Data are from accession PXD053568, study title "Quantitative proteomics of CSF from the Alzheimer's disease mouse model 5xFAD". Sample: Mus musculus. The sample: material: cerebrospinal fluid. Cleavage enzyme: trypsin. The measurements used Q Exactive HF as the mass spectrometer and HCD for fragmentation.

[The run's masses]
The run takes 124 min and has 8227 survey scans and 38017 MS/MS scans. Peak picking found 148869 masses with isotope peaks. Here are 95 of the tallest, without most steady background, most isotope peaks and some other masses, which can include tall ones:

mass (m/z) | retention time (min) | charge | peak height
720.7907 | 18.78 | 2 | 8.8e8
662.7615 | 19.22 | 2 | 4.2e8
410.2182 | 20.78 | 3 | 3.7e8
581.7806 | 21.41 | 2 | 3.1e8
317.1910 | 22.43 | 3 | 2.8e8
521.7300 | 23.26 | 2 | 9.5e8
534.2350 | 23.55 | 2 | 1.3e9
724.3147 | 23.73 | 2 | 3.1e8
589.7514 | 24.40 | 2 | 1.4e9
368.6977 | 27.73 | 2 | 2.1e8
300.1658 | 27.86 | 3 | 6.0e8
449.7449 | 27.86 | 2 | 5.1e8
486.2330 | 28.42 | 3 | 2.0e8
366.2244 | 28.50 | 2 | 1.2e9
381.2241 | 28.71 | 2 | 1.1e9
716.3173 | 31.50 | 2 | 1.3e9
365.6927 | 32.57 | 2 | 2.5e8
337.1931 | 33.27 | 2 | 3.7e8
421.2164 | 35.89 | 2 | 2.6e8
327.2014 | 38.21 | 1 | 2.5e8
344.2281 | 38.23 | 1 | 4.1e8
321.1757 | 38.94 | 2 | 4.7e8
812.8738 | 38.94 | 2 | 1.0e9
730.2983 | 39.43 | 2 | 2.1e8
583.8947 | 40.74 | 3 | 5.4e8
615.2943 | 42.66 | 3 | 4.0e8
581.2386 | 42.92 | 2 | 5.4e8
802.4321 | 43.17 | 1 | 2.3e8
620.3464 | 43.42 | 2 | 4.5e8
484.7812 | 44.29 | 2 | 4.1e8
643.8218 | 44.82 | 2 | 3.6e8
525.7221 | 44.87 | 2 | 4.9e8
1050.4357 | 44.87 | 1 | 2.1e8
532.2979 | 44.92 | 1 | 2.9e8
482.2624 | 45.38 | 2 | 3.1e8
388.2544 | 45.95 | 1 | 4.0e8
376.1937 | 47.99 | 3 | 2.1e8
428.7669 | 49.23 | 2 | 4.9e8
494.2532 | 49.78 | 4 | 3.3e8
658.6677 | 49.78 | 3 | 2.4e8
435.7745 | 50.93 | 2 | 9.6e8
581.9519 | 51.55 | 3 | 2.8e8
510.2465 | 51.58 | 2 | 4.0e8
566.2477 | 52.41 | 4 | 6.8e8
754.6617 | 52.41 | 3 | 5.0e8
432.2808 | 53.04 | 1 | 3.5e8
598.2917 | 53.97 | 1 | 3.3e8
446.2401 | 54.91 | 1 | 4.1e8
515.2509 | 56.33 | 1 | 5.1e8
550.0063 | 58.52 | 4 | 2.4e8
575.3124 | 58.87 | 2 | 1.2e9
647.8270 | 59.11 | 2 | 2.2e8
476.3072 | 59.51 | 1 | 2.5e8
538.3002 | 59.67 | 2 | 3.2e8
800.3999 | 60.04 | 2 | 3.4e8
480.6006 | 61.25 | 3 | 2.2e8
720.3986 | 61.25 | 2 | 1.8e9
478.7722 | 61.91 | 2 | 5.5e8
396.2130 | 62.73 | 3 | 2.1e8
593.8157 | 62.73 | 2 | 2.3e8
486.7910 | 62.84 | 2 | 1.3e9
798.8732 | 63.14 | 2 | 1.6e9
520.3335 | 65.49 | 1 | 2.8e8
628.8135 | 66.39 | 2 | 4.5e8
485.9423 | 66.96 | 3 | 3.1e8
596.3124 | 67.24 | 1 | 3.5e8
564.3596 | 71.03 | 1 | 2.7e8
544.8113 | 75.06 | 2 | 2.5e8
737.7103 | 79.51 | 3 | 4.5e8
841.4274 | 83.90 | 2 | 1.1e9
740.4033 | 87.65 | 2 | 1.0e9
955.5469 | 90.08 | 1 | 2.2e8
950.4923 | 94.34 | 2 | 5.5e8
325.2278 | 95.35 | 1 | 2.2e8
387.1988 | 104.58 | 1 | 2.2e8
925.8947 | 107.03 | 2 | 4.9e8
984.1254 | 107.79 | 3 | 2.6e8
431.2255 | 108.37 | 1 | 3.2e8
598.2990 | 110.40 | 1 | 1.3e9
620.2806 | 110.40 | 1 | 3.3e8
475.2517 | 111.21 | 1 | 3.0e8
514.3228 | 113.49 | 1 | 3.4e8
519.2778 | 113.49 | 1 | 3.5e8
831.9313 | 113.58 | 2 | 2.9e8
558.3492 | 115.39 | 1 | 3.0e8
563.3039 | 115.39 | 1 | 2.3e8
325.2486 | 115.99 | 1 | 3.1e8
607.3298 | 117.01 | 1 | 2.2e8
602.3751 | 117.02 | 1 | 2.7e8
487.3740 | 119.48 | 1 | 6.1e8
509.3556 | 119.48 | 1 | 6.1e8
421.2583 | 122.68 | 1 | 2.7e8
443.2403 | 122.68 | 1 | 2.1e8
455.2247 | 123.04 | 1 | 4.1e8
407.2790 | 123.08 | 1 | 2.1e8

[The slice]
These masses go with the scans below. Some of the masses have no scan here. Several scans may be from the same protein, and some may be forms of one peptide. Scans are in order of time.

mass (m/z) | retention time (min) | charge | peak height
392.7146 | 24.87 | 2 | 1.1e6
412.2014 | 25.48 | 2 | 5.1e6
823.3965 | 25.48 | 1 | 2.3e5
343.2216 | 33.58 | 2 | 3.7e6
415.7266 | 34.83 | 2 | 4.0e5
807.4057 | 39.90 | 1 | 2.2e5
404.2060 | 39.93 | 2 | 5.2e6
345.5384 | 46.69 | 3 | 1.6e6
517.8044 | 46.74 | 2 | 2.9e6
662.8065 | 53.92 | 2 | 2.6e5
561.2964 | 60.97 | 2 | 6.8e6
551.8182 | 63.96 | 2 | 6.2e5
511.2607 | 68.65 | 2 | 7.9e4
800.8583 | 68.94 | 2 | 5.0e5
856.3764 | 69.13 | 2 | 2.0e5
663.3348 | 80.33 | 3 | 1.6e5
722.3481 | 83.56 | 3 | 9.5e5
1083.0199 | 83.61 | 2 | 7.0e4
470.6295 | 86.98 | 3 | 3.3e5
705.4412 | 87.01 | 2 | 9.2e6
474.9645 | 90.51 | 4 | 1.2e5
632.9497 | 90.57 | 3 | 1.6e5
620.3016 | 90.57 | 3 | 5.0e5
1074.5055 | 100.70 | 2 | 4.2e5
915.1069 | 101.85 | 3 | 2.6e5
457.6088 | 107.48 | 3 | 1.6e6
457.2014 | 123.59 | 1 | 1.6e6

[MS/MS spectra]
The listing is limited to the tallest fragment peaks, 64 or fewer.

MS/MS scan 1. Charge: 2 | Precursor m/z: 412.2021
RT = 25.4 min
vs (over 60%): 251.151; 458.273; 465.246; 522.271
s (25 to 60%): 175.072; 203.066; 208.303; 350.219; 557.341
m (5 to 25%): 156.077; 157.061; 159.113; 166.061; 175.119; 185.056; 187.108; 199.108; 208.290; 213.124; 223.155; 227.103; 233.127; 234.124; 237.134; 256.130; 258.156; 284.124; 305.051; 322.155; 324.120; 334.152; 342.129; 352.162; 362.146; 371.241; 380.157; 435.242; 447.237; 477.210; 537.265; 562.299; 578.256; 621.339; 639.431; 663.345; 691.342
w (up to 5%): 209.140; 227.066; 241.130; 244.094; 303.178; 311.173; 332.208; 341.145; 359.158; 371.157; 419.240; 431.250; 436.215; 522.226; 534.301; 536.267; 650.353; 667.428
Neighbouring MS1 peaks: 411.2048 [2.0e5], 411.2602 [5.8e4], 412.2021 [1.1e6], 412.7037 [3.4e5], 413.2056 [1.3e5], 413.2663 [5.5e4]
Fragment matches: 175.072 -> a(2) | 175.119 -> y(1) | 185.056 -> b(2)-H2O | 203.066 -> b(2) | 258.156 -> y(2)-CH4SO | 284.124 -> b(3)-H2O | 311.173 -> y(5)^2 | 322.155 -> y(2) | 371.157 -> b(4)-H2O | 371.241 -> y(3)-CH4SO | 435.242 -> y(3) | 458.273 -> y(4)-CH4SO | 522.271 -> y(4) | 557.341 -> y(5)-CH4SO | 621.339 -> y(5) | 691.342 -> y(6)-NH3
Assignment: DSVSLM[+15.9949]R
How sure: firm
Next best: none found
Protein: Macrophage colony-stimulating factor 1 receptor (Csf1r, P09581)

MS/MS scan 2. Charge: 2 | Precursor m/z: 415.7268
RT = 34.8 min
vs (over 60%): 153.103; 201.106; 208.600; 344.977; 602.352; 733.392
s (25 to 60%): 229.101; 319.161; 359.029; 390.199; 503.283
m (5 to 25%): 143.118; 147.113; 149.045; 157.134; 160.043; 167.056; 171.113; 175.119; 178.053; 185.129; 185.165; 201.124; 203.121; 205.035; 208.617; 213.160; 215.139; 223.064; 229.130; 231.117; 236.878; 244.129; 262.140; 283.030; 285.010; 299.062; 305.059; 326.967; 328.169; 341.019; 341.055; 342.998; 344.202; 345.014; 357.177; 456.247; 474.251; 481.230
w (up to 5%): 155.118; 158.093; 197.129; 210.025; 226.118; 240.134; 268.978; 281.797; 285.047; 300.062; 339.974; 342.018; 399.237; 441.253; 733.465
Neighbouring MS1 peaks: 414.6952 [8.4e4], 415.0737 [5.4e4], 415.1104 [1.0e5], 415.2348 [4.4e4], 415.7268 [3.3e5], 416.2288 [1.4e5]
Fragment matches: 147.113 -> y(1) | 157.134 -> int LA-CO | 185.129 -> int LA | 185.165 -> int VL-CO | 201.106 -> a(2) | 203.121 -> int MV-CO | 213.160 -> int VL | 229.101 -> b(2) | 231.117 -> int MV | 244.129 -> y(2)-H2O | 262.140 -> y(2) | 319.161 -> y(3) | 328.169 -> b(3) | 344.202 -> int MVL | 357.177 -> int LAGD | 390.199 -> y(4) | 441.253 -> b(4) | 503.283 -> y(5) | 602.352 -> y(6) | 733.392 -> y(7)
Assignment: PMVLAGDK
How sure: firm
Next best: none found
Protein: Voltage-dependent calcium channel subunit alpha-2/delta-1 (Cacna2d1, O08532)

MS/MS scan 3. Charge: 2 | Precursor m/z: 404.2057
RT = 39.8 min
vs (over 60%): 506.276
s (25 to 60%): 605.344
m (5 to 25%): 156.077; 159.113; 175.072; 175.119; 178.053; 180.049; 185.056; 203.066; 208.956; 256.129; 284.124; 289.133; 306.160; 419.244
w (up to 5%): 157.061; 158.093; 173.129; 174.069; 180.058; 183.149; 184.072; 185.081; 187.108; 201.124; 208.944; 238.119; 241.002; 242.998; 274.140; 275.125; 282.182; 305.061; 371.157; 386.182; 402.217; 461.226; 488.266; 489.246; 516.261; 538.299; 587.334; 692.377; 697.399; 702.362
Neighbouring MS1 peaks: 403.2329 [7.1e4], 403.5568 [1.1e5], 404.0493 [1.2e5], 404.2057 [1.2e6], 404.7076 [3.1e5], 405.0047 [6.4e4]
Compared with scan 1, this peptide measures about 15.99 Da lighter. Recurring here: that scan's b(2) and y(1). Shifted by that mass: scan 1's y(2) to 306.160, y(3) to 419.244, y(4) to 506.276, y(5) to 605.344.
Fragment matches: 158.093 -> y(1)-NH3 | 159.113 -> int SV-CO | 173.129 -> int SL-CO | 175.072 -> a(2) | 175.119 -> y(1) | 185.056 -> b(2)-H2O | 187.108 -> int SV | 201.124 -> int SL | 203.066 -> b(2) | 274.140 -> a(3) | 284.124 -> b(3)-H2O | 289.133 -> y(2)-NH3 | 306.160 -> y(2) | 371.157 -> b(4)-H2O | 402.217 -> y(3)-NH3 | 419.244 -> y(3) | 488.266 -> y(4)-H2O | 489.246 -> y(4)-NH3 | 506.276 -> y(4) | 587.334 -> y(5)-H2O | 605.344 -> y(5) | 692.377 -> y(6)
Assignment: DSVSLMR
How sure: firm
Next best: none found
Protein: Macrophage colony-stimulating factor 1 receptor (Csf1r, P09581)

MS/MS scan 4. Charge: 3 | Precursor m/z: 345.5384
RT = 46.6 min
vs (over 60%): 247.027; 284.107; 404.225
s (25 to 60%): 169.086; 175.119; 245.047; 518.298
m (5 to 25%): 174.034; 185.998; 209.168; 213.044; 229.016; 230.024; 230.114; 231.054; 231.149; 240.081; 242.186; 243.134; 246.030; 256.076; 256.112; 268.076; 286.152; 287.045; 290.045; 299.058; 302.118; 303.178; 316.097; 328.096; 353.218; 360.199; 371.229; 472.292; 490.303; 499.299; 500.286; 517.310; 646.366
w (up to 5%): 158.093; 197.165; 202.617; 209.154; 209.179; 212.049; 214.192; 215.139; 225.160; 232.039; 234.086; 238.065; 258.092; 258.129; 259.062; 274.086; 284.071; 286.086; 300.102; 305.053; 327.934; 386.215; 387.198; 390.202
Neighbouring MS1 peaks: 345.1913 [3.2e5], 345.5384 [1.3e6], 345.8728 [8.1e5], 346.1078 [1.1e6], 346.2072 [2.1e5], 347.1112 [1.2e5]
Fragment matches: 158.093 -> y(1)-NH3 | 175.119 -> y(1) | 202.617 -> y(3)^2 | 214.192 -> a(2) | 225.160 -> b(2)-NH3 | 242.186 -> b(2) | 286.152 -> y(2)-NH3 | 303.178 -> y(2) | 353.218 -> b(3)-H2O | 371.229 -> b(3) | 386.215 -> y(3)-H2O | 387.198 -> y(3)-NH3 | 390.202 -> int LEF | 404.225 -> y(3) | 490.303 -> a(4) | 499.299 -> y(4)-H2O | 500.286 -> b(4)-H2O | 517.310 -> y(4) | 518.298 -> b(4) | 646.366 -> y(5)-H2O
Assignment: KLEFITQR
How sure: firm
Next best: none found
Protein: Macrophage colony-stimulating factor 1 receptor (Csf1r, P09581)

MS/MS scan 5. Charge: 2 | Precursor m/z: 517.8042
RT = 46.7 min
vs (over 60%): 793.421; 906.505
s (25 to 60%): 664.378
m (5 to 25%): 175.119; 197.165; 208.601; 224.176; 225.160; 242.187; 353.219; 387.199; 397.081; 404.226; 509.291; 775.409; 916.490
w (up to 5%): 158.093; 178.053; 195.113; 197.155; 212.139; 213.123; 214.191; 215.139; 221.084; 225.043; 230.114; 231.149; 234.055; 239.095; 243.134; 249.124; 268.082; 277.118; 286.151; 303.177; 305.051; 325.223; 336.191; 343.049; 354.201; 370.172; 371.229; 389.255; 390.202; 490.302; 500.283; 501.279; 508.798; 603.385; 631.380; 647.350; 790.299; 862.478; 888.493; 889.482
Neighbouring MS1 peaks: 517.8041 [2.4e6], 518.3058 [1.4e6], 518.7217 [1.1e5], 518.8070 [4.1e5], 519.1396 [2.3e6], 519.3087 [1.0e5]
The same neutral mass as scan 4, at another charge and at about the same time. The peaks in common include scan 4's b(2), b(3), y(1), y(2) and y(3).
Fragment matches: 158.093 -> y(1)-NH3 | 175.119 -> y(1) | 214.191 -> a(2) | 215.139 -> int IT | 224.176 -> b(2)-H2O | 225.160 -> b(2)-NH3 | 230.114 -> int TQ | 242.187 -> b(2) | 243.134 -> int LE | 249.124 -> int EF-CO | 277.118 -> int EF | 286.151 -> y(2)-NH3 | 303.177 -> y(2) | 353.219 -> b(3)-H2O | 354.201 -> b(3)-NH3 | 371.229 -> b(3) | 387.199 -> y(3)-NH3 | 390.202 -> int LEF | 404.226 -> y(3) | 500.283 -> b(4)-H2O | 508.798 -> p-H2O^2 | 509.291 -> p-NH3^2 | 603.385 -> a(5) | 631.380 -> b(5) | 647.350 -> y(5)-NH3 | 664.378 -> y(5) | 775.409 -> y(6)-H2O | 793.421 -> y(6) | 888.493 -> y(7)-H2O | 889.482 -> y(7)-NH3 | 906.505 -> y(7)
Assignment: KLEFITQR
How sure: firm
Next best: none found
Protein: Macrophage colony-stimulating factor 1 receptor (Csf1r, P09581)

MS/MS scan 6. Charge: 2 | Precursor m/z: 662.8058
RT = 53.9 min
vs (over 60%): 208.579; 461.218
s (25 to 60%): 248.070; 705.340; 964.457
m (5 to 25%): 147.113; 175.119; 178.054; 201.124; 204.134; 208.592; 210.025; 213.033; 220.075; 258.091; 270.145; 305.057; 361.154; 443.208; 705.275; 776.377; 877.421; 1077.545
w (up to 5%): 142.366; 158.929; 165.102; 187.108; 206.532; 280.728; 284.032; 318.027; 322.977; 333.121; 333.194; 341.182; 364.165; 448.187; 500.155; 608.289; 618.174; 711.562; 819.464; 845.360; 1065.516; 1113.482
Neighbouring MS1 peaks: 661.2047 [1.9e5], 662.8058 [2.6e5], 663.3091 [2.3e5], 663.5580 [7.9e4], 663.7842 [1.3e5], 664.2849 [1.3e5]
Fragment matches: 147.113 -> y(1) | 187.108 -> y(2)-NH3 | 201.124 -> int IS | 204.134 -> y(2) | 220.075 -> a(2) | 248.070 -> b(2) | 258.091 -> int PC[+57.0215] | 270.145 -> int TAP | 361.154 -> b(3) | 364.165 -> y(3) | 443.208 -> y(4)-H2O | 448.187 -> b(4) | 461.218 -> y(4) | 608.289 -> y(5) | 705.340 -> y(6) | 776.377 -> y(7) | 877.421 -> y(8) | 964.457 -> y(9) | 1077.545 -> y(10)
Assignment: SC[+57.0215]ISTAPFPC[+57.0215]GK
How sure: firm
Next best: none found
Protein: Coagulation factor X (F10, O88947)

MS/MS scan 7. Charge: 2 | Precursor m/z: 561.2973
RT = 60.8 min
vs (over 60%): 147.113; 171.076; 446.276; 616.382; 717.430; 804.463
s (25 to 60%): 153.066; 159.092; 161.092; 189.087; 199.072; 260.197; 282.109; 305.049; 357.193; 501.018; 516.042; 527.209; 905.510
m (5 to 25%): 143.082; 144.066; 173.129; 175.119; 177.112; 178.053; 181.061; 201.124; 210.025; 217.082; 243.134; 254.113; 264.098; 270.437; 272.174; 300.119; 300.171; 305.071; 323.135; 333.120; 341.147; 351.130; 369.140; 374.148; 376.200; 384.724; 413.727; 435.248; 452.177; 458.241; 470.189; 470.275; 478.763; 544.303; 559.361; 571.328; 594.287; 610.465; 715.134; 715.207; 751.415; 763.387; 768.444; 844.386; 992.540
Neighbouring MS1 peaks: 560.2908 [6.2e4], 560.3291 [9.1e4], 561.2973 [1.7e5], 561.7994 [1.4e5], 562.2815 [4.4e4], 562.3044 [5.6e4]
Fragment matches: 147.113 -> y(1) | 159.092 -> immonium W | 189.087 -> a(2) | 199.072 -> b(2)-H2O | 217.082 -> b(2) | 260.197 -> y(2) | 272.174 -> int IW-CO | 300.119 -> b(3)-H2O | 300.171 -> int IW | 357.193 -> int GIW | 446.276 -> y(3) | 458.241 -> int TGIW | 470.275 -> int GIWL | 559.361 -> y(4) | 616.382 -> y(5) | 717.430 -> y(6) | 804.463 -> y(7) | 844.386 -> b(8)-H2O | 905.510 -> y(8) | 992.540 -> y(9)
Assignment: ESTSTGIWLK
How sure: firm
Next best: none found
Protein: Macrophage colony-stimulating factor 1 receptor (Csf1r, P09581)

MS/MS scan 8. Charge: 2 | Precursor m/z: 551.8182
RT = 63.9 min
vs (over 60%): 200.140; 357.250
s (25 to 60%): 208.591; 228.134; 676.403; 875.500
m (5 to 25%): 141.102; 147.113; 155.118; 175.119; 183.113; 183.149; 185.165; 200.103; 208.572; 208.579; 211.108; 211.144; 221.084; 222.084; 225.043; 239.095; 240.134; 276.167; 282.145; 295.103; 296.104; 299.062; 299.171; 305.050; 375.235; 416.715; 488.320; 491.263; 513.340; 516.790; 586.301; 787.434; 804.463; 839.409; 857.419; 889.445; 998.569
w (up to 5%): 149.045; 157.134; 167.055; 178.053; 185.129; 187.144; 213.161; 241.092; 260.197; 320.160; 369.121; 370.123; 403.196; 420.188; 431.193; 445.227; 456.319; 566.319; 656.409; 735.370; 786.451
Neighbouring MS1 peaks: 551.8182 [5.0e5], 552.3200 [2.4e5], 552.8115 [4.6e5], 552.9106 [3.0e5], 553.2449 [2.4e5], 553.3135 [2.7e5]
Fragment matches: 147.113 -> y(1) | 157.134 -> int LA-CO | 183.149 -> int PI-CO | 185.129 -> int LA | 200.103 -> int AQ | 200.140 -> a(2) | 211.108 -> b(2)-NH3 | 211.144 -> int PI | 228.134 -> b(2) | 260.197 -> y(2) | 282.145 -> b(3)-NH3 | 299.171 -> b(3) | 320.160 -> int YGV | 357.250 -> y(3) | 420.188 -> int AQYG | 456.319 -> y(4) | 513.340 -> y(5) | 676.403 -> y(6) | 787.434 -> y(7)-NH3 | 804.463 -> y(7) | 875.500 -> y(8)
Assignment: NLAQYGVPIK
How sure: firm
Next best: none found
Protein: Gastrokine-3 (Gkn3, Q9D0T7)

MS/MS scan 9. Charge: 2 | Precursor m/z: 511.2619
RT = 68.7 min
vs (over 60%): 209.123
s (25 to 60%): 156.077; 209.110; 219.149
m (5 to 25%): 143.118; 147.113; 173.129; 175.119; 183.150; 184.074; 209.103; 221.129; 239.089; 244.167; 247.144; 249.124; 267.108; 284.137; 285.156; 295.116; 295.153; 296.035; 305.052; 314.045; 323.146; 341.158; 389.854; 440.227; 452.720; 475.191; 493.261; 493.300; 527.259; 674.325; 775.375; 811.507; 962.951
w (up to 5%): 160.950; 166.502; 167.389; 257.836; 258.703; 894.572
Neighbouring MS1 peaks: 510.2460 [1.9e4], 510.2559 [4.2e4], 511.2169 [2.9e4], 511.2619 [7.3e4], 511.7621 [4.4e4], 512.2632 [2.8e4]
Fragment matches: 156.077 -> y(1) | 219.149 -> a(2) | 247.144 -> b(2) | 267.108 -> y(2)-NH3 | 284.137 -> y(2) | 285.156 -> int VGQ | 323.146 -> y(3)-H2O | 341.158 -> y(3) | 440.227 -> y(4) | 452.720 -> y(8)-H2O^2 | 527.259 -> y(5) | 674.325 -> y(6) | 775.375 -> y(7)
Assignment: VFTFSVGQH
How sure: firm
Next best: none found
Protein: Voltage-dependent calcium channel subunit alpha-2/delta-1 (Cacna2d1, O08532) (or a close relative)

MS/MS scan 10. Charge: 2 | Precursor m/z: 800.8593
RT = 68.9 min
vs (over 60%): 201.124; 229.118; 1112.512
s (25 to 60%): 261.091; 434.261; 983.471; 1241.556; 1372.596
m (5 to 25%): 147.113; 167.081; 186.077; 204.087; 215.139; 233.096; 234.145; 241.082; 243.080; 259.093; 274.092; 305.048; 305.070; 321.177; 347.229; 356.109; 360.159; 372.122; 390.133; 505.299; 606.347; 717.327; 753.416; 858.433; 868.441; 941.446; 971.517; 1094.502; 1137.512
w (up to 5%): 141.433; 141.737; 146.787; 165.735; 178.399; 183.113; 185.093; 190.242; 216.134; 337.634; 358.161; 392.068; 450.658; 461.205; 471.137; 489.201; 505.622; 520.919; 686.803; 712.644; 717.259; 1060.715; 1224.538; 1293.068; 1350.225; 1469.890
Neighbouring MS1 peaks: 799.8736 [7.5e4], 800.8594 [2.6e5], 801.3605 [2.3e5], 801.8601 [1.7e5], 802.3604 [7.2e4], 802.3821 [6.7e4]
Fragment matches: 147.113 -> y(1) | 201.124 -> a(2) | 216.134 -> y(2)-H2O | 229.118 -> b(2) | 233.096 -> int EM-CO | 234.145 -> y(2) | 241.082 -> int EE-H2O | 243.080 -> int EM-H2O | 259.093 -> int EE | 261.091 -> int EM | 347.229 -> y(3) | 360.159 -> b(3) | 372.122 -> int EME-H2O | 390.133 -> int EME | 434.261 -> y(4) | 461.205 -> a(4) | 489.201 -> b(4) | 505.299 -> y(5) | 606.347 -> y(6) | 686.803 -> y(12)^2 | 753.416 -> y(7) | 868.441 -> y(8) | 983.471 -> y(9) | 1094.502 -> y(10)-H2O | 1112.512 -> y(10) | 1224.538 -> y(11)-NH3 | 1241.556 -> y(11) | 1372.596 -> y(12)
Assignment: VEMEEDDFTASLSK
How sure: firm
Next best: none found
Protein: Voltage-dependent calcium channel subunit alpha-2/delta-1 (Cacna2d1, O08532)

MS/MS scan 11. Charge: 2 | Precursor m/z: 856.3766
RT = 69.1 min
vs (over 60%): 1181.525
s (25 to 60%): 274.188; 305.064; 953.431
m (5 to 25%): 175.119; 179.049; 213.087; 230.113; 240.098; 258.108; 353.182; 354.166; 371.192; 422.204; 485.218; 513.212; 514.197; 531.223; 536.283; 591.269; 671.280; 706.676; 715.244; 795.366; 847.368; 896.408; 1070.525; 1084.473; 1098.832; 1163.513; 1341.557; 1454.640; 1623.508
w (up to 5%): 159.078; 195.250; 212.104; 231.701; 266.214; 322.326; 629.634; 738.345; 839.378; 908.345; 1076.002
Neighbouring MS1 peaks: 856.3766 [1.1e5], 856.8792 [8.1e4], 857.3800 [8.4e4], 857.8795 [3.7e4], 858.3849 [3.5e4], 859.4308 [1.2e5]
Fragment matches: 159.078 -> int GT | 175.119 -> y(1) | 230.113 -> a(2) | 240.098 -> b(2)-H2O | 258.108 -> b(2) | 274.188 -> y(2) | 353.182 -> b(3)-H2O | 354.166 -> b(3)-NH3 | 371.192 -> b(3) | 513.212 -> b(4)-H2O | 514.197 -> b(4)-NH3 | 531.223 -> b(4) | 536.283 -> y(4) | 591.269 -> y(11)^2 | 671.280 -> y(12)^2 | 738.345 -> y(6) | 795.366 -> y(7) | 847.368 -> p-H2O^2 | 896.408 -> y(8) | 953.431 -> y(9) | 1084.473 -> y(10) | 1163.513 -> y(11)-H2O | 1181.525 -> y(11) | 1341.557 -> y(12) | 1454.640 -> y(13)
Assignment: QELC[+57.0215]PMGTGSDFDVR
How sure: firm
Next best: none found
Protein: SLIT and NTRK-like protein 4 (Slitrk4, Q810B8)

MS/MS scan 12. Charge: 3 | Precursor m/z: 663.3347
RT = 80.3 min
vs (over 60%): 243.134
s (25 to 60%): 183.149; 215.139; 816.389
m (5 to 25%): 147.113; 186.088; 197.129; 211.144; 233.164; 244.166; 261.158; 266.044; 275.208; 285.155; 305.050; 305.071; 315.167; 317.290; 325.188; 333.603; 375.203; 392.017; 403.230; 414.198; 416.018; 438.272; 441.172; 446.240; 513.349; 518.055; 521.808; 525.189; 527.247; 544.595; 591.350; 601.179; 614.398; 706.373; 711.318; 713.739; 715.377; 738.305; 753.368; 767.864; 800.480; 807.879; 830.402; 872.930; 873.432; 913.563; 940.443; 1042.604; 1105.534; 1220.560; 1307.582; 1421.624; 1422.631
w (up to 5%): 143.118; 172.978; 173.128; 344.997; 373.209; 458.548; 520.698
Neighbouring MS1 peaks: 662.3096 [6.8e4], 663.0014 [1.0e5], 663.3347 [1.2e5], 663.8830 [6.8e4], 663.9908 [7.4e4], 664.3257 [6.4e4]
Fragment matches: 147.113 -> y(1) | 183.149 -> int IP-CO | 211.144 -> int IP | 215.139 -> a(2) | 243.134 -> b(2) | 275.208 -> y(2) | 315.167 -> int LNS | 325.188 -> int PLN | 438.272 -> y(3) | 527.247 -> int PLNSD | 544.595 -> y(13)^3 | 711.318 -> y(11)^2 | 715.377 -> y(5) | 767.864 -> y(12)^2 | 807.879 -> y(13)-NH3^2 | 816.389 -> y(13)^2 | 830.402 -> y(6) | 872.930 -> y(14)^2 | 873.432 -> y(14)^2 isotope | 940.443 -> y(7)-H2O | 1105.534 -> y(8) | 1220.560 -> y(9) | 1307.582 -> y(10) | 1421.624 -> y(11) | 1422.631 -> y(11) isotope
Assignment: LEIPLNSDFQDNYYKK at M+1
How sure: firm
Next best: none found
Protein: Macrophage colony-stimulating factor 1 receptor (Csf1r, P09581)

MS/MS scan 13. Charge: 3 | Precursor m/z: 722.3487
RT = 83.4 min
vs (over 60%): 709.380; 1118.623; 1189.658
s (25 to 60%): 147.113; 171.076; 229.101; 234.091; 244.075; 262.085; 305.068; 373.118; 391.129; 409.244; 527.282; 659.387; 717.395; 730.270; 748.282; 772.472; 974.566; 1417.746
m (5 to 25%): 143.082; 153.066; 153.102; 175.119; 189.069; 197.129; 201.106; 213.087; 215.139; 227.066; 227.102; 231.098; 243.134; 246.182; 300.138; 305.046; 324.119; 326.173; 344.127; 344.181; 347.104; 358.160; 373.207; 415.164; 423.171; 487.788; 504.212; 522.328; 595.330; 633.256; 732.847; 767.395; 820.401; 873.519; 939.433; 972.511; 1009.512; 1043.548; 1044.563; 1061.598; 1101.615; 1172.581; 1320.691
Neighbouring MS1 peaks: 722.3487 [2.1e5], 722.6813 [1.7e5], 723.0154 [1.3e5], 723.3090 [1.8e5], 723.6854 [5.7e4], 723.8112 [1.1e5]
Fragment matches: 147.113 -> y(1) | 197.129 -> int TI-H2O | 201.106 -> int PM-CO | 213.087 -> int DP | 215.139 -> int TI | 229.101 -> int PM | 231.098 -> int TE | 234.091 -> a(2) | 243.134 -> int EL | 244.075 -> b(2)-H2O | 246.182 -> y(2) | 262.085 -> b(2) | 300.138 -> int PMA | 326.173 -> int TEL-H2O | 344.127 -> int DPM | 344.181 -> int TEL | 358.160 -> int LED | 373.118 -> b(3)-H2O | 391.129 -> b(3) | 409.244 -> y(3) | 415.164 -> int DPMA | 487.788 -> y(8)^2 | 504.212 -> b(4) | 522.328 -> y(4) | 595.330 -> y(11)^2 | 633.256 -> b(5) | 659.387 -> y(5) | 709.380 -> y(13)^2 | 730.270 -> b(6)-H2O | 748.282 -> b(6) | 772.472 -> y(6) | 873.519 -> y(7) | 974.566 -> y(8) | 1044.563 -> y(9)-NH3 | 1061.598 -> y(9) | 1118.623 -> y(10) | 1189.658 -> y(11) | 1320.691 -> y(12) | 1417.746 -> y(13)
Assignment: C[+57.0215]TELEDPMAGSTTIHLYVK
How sure: firm
Next best: none found
Protein: Macrophage colony-stimulating factor 1 receptor (Csf1r, P09581)

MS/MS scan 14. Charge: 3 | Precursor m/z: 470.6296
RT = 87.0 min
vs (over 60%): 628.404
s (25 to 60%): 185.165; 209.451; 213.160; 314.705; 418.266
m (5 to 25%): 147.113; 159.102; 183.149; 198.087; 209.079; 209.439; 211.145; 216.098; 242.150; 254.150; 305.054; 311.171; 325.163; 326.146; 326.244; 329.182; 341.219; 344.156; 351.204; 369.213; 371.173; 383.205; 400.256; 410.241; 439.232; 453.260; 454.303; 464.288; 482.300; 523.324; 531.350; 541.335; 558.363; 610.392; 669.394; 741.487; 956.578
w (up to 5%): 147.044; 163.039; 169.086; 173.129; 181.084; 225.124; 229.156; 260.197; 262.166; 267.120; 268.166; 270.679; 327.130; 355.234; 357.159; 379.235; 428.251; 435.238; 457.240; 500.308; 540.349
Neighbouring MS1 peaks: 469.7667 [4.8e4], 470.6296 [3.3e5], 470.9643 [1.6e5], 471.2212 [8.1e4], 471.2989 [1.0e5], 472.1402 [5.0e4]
Fragment matches: 147.113 -> y(1) | 183.149 -> int LP-CO | 185.165 -> a(2) | 198.087 -> int QS-H2O | 211.145 -> int LP | 213.160 -> b(2) | 216.098 -> int QS | 242.150 -> int IQ | 260.197 -> y(2) | 268.166 -> int PIG | 311.171 -> int IQS-H2O | 314.705 -> y(6)^2 | 326.146 -> int QSQ-H2O | 326.244 -> b(3) | 329.182 -> int IQS | 344.156 -> int QSQ | 355.234 -> int IIQ | 369.213 -> int PIGT | 400.256 -> y(4)-H2O | 418.266 -> y(4) | 454.303 -> b(4) | 457.240 -> int IQSQ | 482.300 -> int PIGTL | 523.324 -> b(5)-H2O | 531.350 -> y(5) | 541.335 -> b(5) | 610.392 -> y(6)-H2O | 628.404 -> y(6) | 669.394 -> b(6) | 741.487 -> y(7) | 956.578 -> y(9)
Assignment: VIIQSQLPIGTLK
How sure: firm
Next best: none found
Protein: Macrophage colony-stimulating factor 1 receptor (Csf1r, P09581)

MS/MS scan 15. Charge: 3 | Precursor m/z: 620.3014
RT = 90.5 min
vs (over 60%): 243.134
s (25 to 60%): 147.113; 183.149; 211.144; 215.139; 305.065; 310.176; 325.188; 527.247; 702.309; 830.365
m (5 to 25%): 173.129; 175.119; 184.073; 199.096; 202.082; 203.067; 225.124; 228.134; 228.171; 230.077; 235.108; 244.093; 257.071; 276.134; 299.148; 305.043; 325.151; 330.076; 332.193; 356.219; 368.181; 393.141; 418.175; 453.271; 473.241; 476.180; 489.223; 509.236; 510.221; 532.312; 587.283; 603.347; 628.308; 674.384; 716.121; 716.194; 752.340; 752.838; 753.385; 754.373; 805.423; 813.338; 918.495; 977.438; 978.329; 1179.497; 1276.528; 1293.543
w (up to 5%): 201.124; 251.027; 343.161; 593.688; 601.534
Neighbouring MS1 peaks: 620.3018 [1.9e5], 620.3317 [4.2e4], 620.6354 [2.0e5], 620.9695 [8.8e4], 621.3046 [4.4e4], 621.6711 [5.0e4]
Fragment matches: 147.113 -> y(1) | 183.149 -> int IP-CO | 184.073 -> int NS-H2O | 202.082 -> int NS | 203.067 -> int SD | 211.144 -> int IP | 215.139 -> a(2) | 225.124 -> b(2)-H2O | 228.134 -> int LN | 230.077 -> int DN | 243.134 -> b(2) | 244.093 -> int QD | 276.134 -> int FQ | 310.176 -> y(2) | 325.188 -> int PLN | 356.219 -> b(3) | 393.141 -> int DNY | 453.271 -> b(4) | 473.241 -> y(3) | 489.223 -> y(7)^2 | 527.247 -> int PLNSD | 587.283 -> y(4) | 702.309 -> y(5) | 752.340 -> y(12)^2 | 752.838 -> y(12)^2 isotope | 813.338 -> y(6)-NH3 | 830.365 -> y(6) | 977.438 -> y(7) | 1179.497 -> y(9) | 1293.543 -> y(10)
Assignment: LEIPLNSDFQDNYYK
How sure: firm
Next best: none found
Protein: Macrophage colony-stimulating factor 1 receptor (Csf1r, P09581)

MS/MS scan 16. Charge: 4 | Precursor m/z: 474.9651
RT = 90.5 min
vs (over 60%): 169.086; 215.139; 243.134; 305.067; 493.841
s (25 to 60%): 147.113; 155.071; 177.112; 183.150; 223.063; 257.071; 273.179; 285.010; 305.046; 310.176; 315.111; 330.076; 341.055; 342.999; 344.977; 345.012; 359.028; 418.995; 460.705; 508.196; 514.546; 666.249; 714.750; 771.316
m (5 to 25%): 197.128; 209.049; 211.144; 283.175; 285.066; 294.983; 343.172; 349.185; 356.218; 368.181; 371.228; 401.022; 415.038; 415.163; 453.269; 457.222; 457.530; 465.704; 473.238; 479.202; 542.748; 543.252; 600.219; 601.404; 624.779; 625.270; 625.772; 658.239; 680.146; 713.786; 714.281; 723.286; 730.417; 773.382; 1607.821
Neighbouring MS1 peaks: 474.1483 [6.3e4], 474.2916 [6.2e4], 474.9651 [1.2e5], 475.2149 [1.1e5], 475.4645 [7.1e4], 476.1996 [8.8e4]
Against scan 15, the neutral mass is about 37.95 Da heavier. Shared peaks include scan 15's b(2), b(3), b(4), y(1), y(2) and y(3). Moved by the same mass, divided by the ion's charge: that scan's y(7)^2 to 508.196, y(12)^2 to 771.316.
Fragment matches: 147.113 -> y(1) | 215.139 -> a(2) | 243.134 -> b(2) | 310.176 -> y(2) | 356.218 -> b(3) | 453.269 -> b(4) | 473.238 -> y(3) | 508.196 -> y(7)^2 | 600.219 -> y(9)-H2O^2 | 666.249 -> y(10)^2 | 713.786 -> y(11)-H2O^2 | 714.281 -> y(11)-NH3^2 | 771.316 -> y(12)^2
Assignment: LEIPLNSDFQDNYYK plus a calcium ion in place of two protons (+37.947 Da), site not determined
How sure: good
Next best: none found
Protein: Macrophage colony-stimulating factor 1 receptor (Csf1r, P09581)

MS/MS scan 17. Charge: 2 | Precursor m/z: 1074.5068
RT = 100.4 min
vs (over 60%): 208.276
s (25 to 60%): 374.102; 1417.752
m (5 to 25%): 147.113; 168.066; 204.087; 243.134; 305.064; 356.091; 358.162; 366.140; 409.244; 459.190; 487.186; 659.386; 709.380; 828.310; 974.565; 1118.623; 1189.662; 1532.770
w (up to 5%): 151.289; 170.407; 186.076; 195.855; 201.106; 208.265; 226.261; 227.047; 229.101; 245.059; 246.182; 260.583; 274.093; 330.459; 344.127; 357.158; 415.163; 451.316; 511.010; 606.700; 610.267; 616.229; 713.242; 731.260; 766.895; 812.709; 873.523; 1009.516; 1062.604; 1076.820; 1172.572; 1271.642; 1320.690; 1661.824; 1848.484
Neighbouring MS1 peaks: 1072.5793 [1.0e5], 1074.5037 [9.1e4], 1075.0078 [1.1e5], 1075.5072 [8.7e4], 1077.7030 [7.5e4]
Against scan 13, the neutral mass is about 17.03 Da lighter. Shared peaks include that scan's y(5), y(7), y(8), y(10), y(11), y(12), y(13) and y(13)^2. Shifted by that mass: scan 13's b(2) to 245.059, b(3) to 374.102, b(4) to 487.186, b(5) to 616.229, b(6) to 731.260.
Fragment matches: 147.113 -> y(1) | 201.106 -> int PM-CO | 227.047 -> b(2)-H2O | 229.101 -> int PM | 243.134 -> int EL | 245.059 -> b(2) | 246.182 -> y(2) | 344.127 -> int DPM | 356.091 -> b(3)-H2O | 357.158 -> int PMAG | 358.162 -> int LED | 374.102 -> b(3) | 409.244 -> y(3) | 415.163 -> int DPMA | 459.190 -> a(4) | 487.186 -> b(4) | 616.229 -> b(5) | 659.386 -> y(5) | 709.380 -> y(13)^2 | 713.242 -> b(6)-H2O | 731.260 -> b(6) | 766.895 -> y(14)^2 | 828.310 -> b(7) | 873.523 -> y(7) | 974.565 -> y(8) | 1118.623 -> y(10) | 1189.662 -> y(11) | 1320.690 -> y(12) | 1417.752 -> y(13) | 1532.770 -> y(14) | 1661.824 -> y(15)
Assignment: C[+39.9949]TELEDPMAGSTTIHLYVK
How sure: fair
Next best: none found
Protein: Macrophage colony-stimulating factor 1 receptor (Csf1r, P09581), if the peptide is right

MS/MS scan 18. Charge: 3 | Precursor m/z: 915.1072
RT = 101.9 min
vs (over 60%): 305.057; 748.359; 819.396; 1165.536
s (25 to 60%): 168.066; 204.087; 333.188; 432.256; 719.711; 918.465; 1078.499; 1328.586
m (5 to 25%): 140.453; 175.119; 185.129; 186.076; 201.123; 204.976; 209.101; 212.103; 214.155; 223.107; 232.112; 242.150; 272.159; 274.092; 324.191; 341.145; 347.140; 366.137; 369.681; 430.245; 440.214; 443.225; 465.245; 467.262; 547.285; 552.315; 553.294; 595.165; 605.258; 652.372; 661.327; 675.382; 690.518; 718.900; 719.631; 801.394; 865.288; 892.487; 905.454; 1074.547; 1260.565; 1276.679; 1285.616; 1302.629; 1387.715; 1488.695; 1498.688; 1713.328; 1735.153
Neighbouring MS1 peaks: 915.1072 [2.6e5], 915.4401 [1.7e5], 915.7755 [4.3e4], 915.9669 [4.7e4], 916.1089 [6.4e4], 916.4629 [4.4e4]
Fragment matches: 175.119 -> y(1) | 185.129 -> b(2) | 201.123 -> int LS | 242.150 -> int AGI | 272.159 -> b(3) | 333.188 -> y(3) | 347.140 -> int SC[+57.0215]V | 432.256 -> y(4) | 547.285 -> y(5) | 552.315 -> b(6)-H2O | 553.294 -> b(6)-NH3 | 652.372 -> b(7)-NH3 | 661.327 -> y(6) | 748.359 -> y(7) | 801.394 -> y(8)-H2O | 819.396 -> y(8) | 918.465 -> y(9) | 1078.499 -> y(10) | 1165.536 -> y(11) | 1285.616 -> b(13)-NH3 | 1302.629 -> b(13) | 1328.586 -> y(12) | 1498.688 -> y(14)
Assignment: ALSLNAVDFQDAGIYSC[+57.0215]VASNDVGTR
How sure: firm
Next best: none found
Protein: Macrophage colony-stimulating factor 1 receptor (Csf1r, P09581)

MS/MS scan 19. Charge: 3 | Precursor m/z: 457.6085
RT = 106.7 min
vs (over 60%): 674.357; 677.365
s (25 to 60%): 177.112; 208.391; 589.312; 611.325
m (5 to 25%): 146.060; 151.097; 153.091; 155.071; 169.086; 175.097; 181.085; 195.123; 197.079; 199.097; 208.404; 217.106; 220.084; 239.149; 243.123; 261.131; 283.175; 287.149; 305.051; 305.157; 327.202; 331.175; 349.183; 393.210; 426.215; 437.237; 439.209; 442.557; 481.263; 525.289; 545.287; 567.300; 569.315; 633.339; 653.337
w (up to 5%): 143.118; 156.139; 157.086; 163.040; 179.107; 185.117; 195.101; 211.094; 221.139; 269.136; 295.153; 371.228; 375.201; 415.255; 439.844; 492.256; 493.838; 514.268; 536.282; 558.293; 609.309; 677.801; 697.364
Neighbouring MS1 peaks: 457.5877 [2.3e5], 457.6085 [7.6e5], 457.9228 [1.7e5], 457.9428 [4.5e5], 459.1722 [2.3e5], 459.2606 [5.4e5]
Fragment matches: nothing assigned
Assignment: none found

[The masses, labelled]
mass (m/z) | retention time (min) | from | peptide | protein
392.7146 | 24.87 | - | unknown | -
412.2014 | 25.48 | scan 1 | DSVSLM[+15.9949]R | Csf1r
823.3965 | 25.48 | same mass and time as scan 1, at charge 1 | DSVSLM[+15.9949]R | Csf1r
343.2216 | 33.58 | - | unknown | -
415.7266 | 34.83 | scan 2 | PMVLAGDK | Cacna2d1
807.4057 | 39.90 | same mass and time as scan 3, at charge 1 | DSVSLMR | Csf1r
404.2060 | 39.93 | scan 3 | DSVSLMR | Csf1r
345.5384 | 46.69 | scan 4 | KLEFITQR | Csf1r
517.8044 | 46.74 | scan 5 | KLEFITQR | Csf1r
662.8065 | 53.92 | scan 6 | SC[+57.0215]ISTAPFPC[+57.0215]GK | F10
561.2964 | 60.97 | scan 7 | ESTSTGIWLK | Csf1r
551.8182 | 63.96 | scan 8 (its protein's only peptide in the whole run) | NLAQYGVPIK | Gkn3 (rests on one peptide)
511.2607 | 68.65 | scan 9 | VFTFSVGQH | Cacna2d1 (or a close relative)
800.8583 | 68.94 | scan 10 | VEMEEDDFTASLSK | Cacna2d1
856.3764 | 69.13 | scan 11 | QELC[+57.0215]PMGTGSDFDVR | Slitrk4
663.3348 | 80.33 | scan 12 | LEIPLNSDFQDNYYKK at M+1 | Csf1r
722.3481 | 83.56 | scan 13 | C[+57.0215]TELEDPMAGSTTIHLYVK | Csf1r
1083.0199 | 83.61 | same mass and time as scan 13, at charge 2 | C[+57.0215]TELEDPMAGSTTIHLYVK | Csf1r
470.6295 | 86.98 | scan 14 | VIIQSQLPIGTLK | Csf1r
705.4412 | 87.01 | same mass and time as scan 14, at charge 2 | VIIQSQLPIGTLK | Csf1r
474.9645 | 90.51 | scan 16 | LEIPLNSDFQDNYYK with a calcium ion in place of two protons (+37.947 Da); the site is not settled | Csf1r
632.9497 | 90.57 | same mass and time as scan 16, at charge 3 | LEIPLNSDFQDNYYK with a calcium ion in place of two protons (+37.947 Da) (unlocalised) | Csf1r
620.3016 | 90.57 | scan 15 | LEIPLNSDFQDNYYK | Csf1r
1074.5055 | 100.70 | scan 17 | C[+39.9949]TELEDPMAGSTTIHLYVK (uncertain) | Csf1r, if the peptide is right
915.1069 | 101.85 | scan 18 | ALSLNAVDFQDAGIYSC[+57.0215]VASNDVGTR | Csf1r
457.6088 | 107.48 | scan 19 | unknown | -
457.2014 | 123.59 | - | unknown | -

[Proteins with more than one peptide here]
- Scans 1, 3, 4, 5, 7, 12, 13, 14, 15, 16 and 18: 8 peptides of Macrophage colony-stimulating factor 1 receptor (Csf1r, P09581). These scans cover residues 84-102, 136-142, 185-194, 244-259, 262-287, 348-355 and 464-476 of its 977 residues. Scan 17 may belong here too.
- Scans 2, 9 and 10: 3 peptides of Voltage-dependent calcium channel subunit alpha-2/delta-1 (Cacna2d1, O08532). These scans cover residues 384-392, 433-440 and 958-971 of its 1103 residues. 1 of the peptides could also come from a close relative.